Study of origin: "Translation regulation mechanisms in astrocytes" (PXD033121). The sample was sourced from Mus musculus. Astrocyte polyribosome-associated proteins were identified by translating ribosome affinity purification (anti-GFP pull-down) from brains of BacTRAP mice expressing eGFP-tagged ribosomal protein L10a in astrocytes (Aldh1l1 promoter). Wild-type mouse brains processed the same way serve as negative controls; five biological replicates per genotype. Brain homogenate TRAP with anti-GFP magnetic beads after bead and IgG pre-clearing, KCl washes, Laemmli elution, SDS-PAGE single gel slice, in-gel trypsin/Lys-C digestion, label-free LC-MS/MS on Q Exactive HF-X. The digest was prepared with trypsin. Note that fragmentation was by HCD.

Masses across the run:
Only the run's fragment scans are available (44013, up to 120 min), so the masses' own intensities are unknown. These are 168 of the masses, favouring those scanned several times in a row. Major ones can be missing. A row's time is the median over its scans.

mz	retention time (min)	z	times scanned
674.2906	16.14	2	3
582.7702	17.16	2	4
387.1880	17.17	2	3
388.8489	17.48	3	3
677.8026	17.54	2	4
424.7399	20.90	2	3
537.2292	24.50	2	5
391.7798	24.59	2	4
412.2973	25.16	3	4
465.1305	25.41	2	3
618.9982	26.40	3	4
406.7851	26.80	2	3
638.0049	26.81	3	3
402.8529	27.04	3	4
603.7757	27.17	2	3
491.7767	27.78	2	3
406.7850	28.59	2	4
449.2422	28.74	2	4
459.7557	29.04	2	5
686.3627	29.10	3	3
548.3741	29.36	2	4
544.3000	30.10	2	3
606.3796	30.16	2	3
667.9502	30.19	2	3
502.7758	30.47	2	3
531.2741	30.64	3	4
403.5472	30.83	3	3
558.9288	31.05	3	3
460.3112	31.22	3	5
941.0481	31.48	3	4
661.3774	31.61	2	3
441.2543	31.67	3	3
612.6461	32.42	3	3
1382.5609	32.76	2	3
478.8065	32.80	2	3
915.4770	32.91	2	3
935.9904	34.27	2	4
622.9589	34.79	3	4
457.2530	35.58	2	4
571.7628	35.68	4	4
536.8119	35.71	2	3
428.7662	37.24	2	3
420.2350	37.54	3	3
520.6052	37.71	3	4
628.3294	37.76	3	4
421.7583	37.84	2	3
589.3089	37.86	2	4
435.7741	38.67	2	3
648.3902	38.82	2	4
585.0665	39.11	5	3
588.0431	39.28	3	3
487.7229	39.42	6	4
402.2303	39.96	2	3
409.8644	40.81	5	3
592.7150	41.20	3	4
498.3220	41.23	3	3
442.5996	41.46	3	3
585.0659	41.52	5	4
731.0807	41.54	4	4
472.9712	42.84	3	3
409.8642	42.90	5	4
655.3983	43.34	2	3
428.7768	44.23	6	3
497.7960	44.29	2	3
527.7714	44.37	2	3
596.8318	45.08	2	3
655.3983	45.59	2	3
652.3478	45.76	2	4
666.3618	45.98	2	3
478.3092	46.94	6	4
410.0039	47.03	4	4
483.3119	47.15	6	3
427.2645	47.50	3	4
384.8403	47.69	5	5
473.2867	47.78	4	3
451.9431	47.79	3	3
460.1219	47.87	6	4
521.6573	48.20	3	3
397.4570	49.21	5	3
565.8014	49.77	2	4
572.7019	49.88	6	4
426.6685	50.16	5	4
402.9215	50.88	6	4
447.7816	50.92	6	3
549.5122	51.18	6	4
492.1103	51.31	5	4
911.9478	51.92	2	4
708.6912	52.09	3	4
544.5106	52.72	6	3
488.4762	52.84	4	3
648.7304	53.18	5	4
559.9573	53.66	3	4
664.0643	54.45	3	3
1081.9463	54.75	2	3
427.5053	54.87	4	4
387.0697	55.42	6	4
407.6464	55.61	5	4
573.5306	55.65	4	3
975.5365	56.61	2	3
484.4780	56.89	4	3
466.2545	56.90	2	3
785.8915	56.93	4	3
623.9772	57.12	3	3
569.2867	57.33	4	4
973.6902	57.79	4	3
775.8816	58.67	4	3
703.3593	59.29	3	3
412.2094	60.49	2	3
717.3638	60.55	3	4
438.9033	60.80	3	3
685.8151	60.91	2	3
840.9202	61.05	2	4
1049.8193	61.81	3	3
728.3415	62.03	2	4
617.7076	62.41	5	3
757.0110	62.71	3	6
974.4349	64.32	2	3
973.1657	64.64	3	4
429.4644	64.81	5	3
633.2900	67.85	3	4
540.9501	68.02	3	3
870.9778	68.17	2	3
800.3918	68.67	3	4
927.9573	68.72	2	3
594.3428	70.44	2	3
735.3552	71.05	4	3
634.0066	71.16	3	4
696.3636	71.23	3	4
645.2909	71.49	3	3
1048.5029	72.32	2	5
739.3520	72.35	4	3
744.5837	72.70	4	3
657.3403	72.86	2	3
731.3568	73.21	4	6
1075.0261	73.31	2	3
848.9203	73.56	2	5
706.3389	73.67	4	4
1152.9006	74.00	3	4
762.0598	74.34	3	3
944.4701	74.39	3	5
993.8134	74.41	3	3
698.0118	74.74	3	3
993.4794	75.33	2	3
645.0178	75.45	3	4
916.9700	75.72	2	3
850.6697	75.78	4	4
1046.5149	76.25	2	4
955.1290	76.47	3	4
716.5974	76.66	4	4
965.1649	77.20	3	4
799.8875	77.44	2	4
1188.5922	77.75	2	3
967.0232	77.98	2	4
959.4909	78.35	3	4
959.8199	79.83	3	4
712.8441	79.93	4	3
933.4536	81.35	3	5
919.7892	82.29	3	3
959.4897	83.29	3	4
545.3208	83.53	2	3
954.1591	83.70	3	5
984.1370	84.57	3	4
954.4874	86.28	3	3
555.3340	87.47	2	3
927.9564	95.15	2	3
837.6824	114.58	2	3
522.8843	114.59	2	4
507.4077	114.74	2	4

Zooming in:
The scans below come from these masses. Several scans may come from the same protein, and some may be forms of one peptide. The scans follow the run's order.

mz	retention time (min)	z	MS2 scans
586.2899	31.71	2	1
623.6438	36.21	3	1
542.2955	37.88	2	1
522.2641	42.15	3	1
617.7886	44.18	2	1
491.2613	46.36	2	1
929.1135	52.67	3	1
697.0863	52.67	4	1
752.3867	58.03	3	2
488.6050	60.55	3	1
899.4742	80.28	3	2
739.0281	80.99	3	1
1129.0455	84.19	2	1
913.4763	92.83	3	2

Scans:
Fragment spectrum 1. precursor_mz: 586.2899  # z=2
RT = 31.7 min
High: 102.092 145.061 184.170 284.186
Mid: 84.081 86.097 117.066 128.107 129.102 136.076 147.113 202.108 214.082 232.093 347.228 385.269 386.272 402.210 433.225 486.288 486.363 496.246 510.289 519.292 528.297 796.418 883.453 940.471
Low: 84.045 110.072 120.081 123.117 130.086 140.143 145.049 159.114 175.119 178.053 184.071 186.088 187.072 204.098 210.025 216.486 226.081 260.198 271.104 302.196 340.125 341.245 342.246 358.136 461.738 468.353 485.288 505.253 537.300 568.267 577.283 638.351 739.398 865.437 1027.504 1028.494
Sequence: SGSGSGTQYSLK
Est. probability: 90%
Protein: Immunoglobulin kappa chain variable 12-41 (Igkv12-41, P01635)
Matched peaks:
mz,ion
84.045,Q-NH3 immonium
84.081,K-NH3 immonium
86.097,L/I immonium
117.066,a2
129.102,y1-H2O
130.086,y1-NH3
136.076,Y immonium
145.061,b2
147.113,y1
204.098,a3
214.082,b3-H2O
232.093,b3
260.198,y2
271.104,b4-H2O
347.228,y3
358.136,b5-H2O
433.225,y8-H2O^2
461.738,y9-H2O^2
505.253,y10-H2O^2
510.289,y4
577.283,precursor-H2O^2
638.351,y5
739.398,y6
796.418,y7
865.437,y8-H2O
883.453,y8
940.471,y9
1027.504,y10

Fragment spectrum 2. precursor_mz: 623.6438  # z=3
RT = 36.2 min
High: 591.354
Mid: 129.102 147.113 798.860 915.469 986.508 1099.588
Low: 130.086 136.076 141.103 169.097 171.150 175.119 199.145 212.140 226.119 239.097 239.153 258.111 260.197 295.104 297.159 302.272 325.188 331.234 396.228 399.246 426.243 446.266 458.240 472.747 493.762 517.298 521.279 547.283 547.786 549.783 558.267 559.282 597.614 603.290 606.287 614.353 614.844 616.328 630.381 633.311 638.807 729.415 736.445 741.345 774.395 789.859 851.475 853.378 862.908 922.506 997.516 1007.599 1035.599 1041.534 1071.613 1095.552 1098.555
Sequence: no reliable match

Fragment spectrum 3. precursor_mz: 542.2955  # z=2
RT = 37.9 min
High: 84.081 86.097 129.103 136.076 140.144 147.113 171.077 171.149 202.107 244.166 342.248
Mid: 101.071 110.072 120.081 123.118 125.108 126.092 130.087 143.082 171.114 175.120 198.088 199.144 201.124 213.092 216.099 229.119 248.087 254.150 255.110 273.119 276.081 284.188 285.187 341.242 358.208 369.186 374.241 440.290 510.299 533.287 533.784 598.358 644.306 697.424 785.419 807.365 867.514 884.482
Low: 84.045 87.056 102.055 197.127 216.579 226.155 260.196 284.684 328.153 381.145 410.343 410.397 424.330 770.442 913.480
Sequence: [Acetyl]-KQFSQYIK
Est. probability: 45%
Protein: Large ribosomal subunit protein uL18 (Rpl5, P47962), if the peptide is right
Matched peaks:
mz,ion
84.045,Q-NH3 immonium
84.081,K-NH3 immonium
86.097,L/I immonium
101.071,Q immonium
120.081,F immonium
129.103,y1-H2O
130.087,y1-NH3
136.076,Y immonium
147.113,y1
171.114,b1
260.196,y2
533.287,precursor-H2O^2
533.784,precursor-NH3^2
644.306,b5-NH3
785.419,y6
807.365,b6-NH3
913.480,y7

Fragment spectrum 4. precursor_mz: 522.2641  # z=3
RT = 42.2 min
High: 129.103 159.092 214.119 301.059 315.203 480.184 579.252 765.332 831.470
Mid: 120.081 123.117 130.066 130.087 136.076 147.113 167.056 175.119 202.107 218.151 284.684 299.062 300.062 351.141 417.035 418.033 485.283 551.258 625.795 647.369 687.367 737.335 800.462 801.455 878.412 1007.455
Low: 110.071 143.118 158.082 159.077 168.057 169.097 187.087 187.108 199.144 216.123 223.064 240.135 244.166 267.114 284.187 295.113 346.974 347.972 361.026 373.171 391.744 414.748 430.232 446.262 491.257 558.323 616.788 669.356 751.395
Sequence: RGDEVWIEKDPAK + a sodium ion in place of a proton (+21.982 Da) (site open)
Est. probability: 90%
Protein: Complement C1q subcomponent subunit A (C1qa, P98086)
Matched peaks:
mz,ion
129.103,y1-H2O
130.087,y1-NH3
147.113,y1
159.092,W immonium
169.097,internal PA
218.151,y2
315.203,y3
351.141,b3
373.171,internal EKD
430.232,y4
480.184,b4
551.258,a5
558.323,y5
579.252,b5
616.788,b10-H2O^2
625.795,b10^2
669.356,y6-H2O
687.367,y6
737.335,a6
765.332,b6
800.462,y7
878.412,b7
1007.455,b8

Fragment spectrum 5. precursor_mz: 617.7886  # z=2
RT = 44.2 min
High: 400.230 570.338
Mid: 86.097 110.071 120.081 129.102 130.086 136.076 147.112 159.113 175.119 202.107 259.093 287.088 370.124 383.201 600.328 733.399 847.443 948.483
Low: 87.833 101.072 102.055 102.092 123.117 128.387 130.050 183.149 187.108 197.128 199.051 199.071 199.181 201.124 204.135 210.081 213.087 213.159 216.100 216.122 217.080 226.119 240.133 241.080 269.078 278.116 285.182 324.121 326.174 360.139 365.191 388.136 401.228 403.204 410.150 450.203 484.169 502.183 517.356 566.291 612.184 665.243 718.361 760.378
Sequence: [Acetyl]-DETNYGIPQR
Est. probability: 85%
Protein: Small ribosomal subunit protein RACK1 (Rack1, P68040)
Matched peaks:
mz,ion
86.097,L/I immonium
101.072,Q immonium
102.055,E immonium
130.050,a1
136.076,Y immonium
175.119,y1
216.100,internal TN
226.119,internal PQ
259.093,a2
269.078,b2-H2O
278.116,internal NY
287.088,b2
360.139,a3
370.124,b3-H2O
383.201,y3-NH3
388.136,b3
400.230,y3
484.169,b4-H2O
502.183,b4
570.338,y5
665.243,b5
733.399,y6
847.443,y7
948.483,y8

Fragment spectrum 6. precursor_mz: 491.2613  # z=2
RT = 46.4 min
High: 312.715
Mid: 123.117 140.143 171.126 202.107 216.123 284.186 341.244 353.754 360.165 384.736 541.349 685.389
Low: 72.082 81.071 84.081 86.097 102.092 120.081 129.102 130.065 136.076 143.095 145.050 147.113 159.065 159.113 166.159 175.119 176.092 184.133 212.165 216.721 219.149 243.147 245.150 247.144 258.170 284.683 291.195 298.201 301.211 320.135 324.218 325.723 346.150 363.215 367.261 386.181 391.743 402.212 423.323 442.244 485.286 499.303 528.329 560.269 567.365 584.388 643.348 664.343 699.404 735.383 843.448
Sequence: VFAAAAFER
Est. probability: 90%
Protein: EPM2A-interacting protein 1 (Epm2aip1, Q8VEH5)
Matched peaks:
mz,ion
72.082,V immonium
120.081,F immonium
175.119,y1
219.149,a2
247.144,b2
442.244,b5-H2O
664.343,y6
735.383,y7

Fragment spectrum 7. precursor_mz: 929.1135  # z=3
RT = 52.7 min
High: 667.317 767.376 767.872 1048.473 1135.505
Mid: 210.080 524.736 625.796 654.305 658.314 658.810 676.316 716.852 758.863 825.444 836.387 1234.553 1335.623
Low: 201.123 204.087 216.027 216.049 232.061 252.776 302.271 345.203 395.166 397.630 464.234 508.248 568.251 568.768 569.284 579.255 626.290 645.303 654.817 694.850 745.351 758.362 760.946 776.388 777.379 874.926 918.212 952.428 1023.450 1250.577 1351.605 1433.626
Sequence: [Acetyl]-TNHIGHTGYLNTVTVSPDGSLC[Carbamidomethyl]ASGGK
Est. probability: 30%
Protein: Small ribosomal subunit protein RACK1 (Rack1, P68040), if the peptide is right
Matched peaks:
mz,ion
201.123,internal TV
395.166,b3
508.248,b4
524.736,y11^2
568.251,y12^2
568.768,b10^2
579.255,y6
625.796,b11^2
667.317,b12-H2O^2
676.316,b12^2
716.852,b13-H2O^2
767.376,b14-H2O^2
767.872,b14-NH3^2
776.388,b14^2
836.387,y9
1023.450,b9
1048.473,y11
1135.505,y12
1234.553,y13
1250.577,b11
1335.623,y14
1351.605,b12

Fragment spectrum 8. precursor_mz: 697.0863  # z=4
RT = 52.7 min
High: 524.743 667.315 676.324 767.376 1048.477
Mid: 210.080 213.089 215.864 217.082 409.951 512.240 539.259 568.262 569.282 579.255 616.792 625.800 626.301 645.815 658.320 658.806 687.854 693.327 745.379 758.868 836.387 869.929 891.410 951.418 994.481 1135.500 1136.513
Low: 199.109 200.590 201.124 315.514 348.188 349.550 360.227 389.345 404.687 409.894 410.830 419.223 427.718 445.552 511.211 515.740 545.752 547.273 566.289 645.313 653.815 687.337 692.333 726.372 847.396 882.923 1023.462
Sequence: unassigned

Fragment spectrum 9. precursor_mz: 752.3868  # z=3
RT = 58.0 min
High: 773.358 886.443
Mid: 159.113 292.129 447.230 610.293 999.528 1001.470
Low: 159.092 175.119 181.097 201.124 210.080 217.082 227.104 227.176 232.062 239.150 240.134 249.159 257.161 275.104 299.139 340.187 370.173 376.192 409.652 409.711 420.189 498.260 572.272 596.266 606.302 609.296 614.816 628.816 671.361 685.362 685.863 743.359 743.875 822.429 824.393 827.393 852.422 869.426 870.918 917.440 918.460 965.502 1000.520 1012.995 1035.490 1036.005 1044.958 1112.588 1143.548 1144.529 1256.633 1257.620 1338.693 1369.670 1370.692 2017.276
Sequence: no peptide assigned

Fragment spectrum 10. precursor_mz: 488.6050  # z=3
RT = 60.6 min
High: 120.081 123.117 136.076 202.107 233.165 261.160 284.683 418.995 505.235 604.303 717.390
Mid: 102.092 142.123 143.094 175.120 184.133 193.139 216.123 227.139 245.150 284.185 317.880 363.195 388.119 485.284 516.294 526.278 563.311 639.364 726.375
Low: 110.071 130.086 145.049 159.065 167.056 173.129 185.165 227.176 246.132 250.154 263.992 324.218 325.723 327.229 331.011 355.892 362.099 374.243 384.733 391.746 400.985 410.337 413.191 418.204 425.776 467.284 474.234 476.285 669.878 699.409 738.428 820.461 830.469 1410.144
Sequence: GHAFILVYSITSR
Est. probability: 99%
Protein: GTP-binding protein Di-Ras2 (Diras2, Q5PR73)
Matched peaks:
mz,ion
110.071,H immonium
120.081,F immonium
136.076,Y immonium
175.120,y1
363.195,y3
374.243,internal FIL
413.191,b4
476.285,y4
526.278,b5
563.311,y5
639.364,b6
726.375,y6
738.428,b7

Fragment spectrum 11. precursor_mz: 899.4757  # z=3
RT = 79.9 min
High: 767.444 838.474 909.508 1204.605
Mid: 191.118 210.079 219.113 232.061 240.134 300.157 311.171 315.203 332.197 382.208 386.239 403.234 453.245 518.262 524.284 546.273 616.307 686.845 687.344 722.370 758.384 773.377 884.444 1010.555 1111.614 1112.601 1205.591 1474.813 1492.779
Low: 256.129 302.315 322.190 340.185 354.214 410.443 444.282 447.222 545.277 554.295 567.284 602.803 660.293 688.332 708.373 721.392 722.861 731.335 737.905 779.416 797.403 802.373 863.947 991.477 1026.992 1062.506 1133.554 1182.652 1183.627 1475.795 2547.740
Sequence: AFLADPSAFAAAAPAAAATTAAPAAAAAPAK
Est. probability: 99%
Protein: Large ribosomal subunit protein uL10 (Rplp0, P14869)
Matched peaks:
mz,ion
191.118,a2
219.113,b2
240.134,internal AAP
256.129,internal PSA
300.157,internal LAD
311.171,internal AAAP
315.203,y3
332.197,b3
382.208,internal PAAAA
386.239,y4
403.234,b4
447.222,internal FLAD
453.245,internal PAAAAA
518.262,b5
737.905,y18-H2O^2
767.444,y9
773.377,b8
838.474,y10
909.508,y11
991.477,b10
1010.555,y12
1062.506,b11
1111.614,y13
1133.554,b12
1182.652,y14
1204.605,b13
1474.813,y18-H2O
1475.795,y18-NH3

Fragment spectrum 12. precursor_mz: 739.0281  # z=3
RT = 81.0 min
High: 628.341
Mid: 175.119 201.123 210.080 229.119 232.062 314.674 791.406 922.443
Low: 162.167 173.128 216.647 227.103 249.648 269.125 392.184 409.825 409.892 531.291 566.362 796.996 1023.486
Sequence: DLYANTVLSGGTTMYPGIADR
Est. probability: 45%
Also possible: DLYANTVLSGGTTMYPGLADR (confidence 45%)
Mass alone cannot separate the I and L versions.
Protein: Actin, cytoplasmic 2 (Actg1, P63260) (or a close relative)
Matched peaks for the first candidate:
mz,ion
175.119,y1
201.123,a2
229.119,b2
314.674,y6^2
392.184,b3
531.291,y5
628.341,y6
791.406,y7
922.443,y8
1023.486,y9

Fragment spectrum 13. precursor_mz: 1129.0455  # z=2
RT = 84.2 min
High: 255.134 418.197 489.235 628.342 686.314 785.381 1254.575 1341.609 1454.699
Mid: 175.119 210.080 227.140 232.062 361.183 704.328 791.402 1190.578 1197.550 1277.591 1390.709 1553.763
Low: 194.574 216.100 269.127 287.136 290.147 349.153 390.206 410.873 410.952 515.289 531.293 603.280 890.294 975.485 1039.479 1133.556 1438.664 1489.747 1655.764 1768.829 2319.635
Sequence: [Delta:H(2)C(2)]-DLYANTVLSGGTTM[Oxidation]YPGIADR
Est. probability: 45%
Also possible: [Delta:H(2)C(2)]-DLYANTVLSGGTTM[Oxidation]YPGLADR (confidence 45%)
Mass alone cannot separate the I and L versions.
Protein: Actin, cytoplasmic 2 (Actg1, P63260) (or a close relative)
Matched peaks for the first candidate:
mz,ion
175.119,y1
216.100,internal NT
227.140,a2
255.134,b2
269.127,internal ANT-H2O
287.136,internal ANT
290.147,y2
349.153,internal YAN
361.183,y3
390.206,a3
418.197,b3
489.235,b4
531.293,y5
603.280,b5
628.342,y6
686.314,b6-H2O
704.328,b6
785.381,b7-H2O
791.402,y7
975.485,y9-CH4SO
1039.479,y9
1133.556,y11-CH4SO
1190.578,y12-CH4SO
1197.550,y11
1254.575,y12
1341.609,y13
1454.699,y14
1553.763,y15
1768.829,y17

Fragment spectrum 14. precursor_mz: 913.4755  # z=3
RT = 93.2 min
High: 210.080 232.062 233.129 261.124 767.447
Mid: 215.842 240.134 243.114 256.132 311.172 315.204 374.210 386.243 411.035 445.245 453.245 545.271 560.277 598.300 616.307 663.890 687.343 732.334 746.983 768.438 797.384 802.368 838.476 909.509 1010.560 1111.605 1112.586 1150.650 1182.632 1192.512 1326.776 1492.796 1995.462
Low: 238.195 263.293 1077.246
Sequence: [Acetyl]-AFLADPSAFAAAAPAAAATTAAPAAAAAPAK
Est. probability: 40%
Protein: Large ribosomal subunit protein uL10 (Rplp0, P14869), if the peptide is right
Matched peaks:
mz,ion
233.129,a2
240.134,internal AAP
243.114,b2-H2O
256.132,internal PSA
261.124,b2
311.172,internal AAAP
315.204,y3
374.210,b3
386.243,y4
445.245,b4
453.245,internal PAAAAA
545.271,internal PSAFAA
560.277,b5
767.447,y9
797.384,b8-H2O
838.476,y10
909.509,y11
1010.560,y12
1111.605,y13
1182.632,y14
1492.796,y18

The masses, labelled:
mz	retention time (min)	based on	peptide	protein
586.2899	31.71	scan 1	SGSGSGTQYSLK	Igkv12-41
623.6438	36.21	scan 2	unknown	-
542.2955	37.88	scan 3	[Acetyl]-KQFSQYIK (only a guess)	Rpl5, if the peptide is right
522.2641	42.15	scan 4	RGDEVWIEKDPAK with a sodium ion in place of a proton (+21.982 Da); the site is not settled	C1qa
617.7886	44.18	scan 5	[Acetyl]-DETNYGIPQR	Rack1
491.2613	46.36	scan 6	VFAAAAFER	Epm2aip1
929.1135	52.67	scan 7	[Acetyl]-TNHIGHTGYLNTVTVSPDGSLC[Carbamidomethyl]ASGGK (only a guess)	Rack1, if the peptide is right
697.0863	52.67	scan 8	unknown	-
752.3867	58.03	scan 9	unknown	-
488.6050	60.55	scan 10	GHAFILVYSITSR	Diras2
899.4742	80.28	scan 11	AFLADPSAFAAAAPAAAATTAAPAAAAAPAK	Rplp0
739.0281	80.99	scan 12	DLYANTVLSGGTTMYPGIADR (I or L uncertain)	Actg1 (or a close relative)
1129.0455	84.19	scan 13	[Delta:H(2)C(2)]-DLYANTVLSGGTTM[Oxidation]YPGIADR (I or L uncertain)	Actg1 (or a close relative)
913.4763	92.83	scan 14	[Acetyl]-AFLADPSAFAAAAPAAAATTAAPAAAAAPAK (only a guess)	Rplp0, if the peptide is right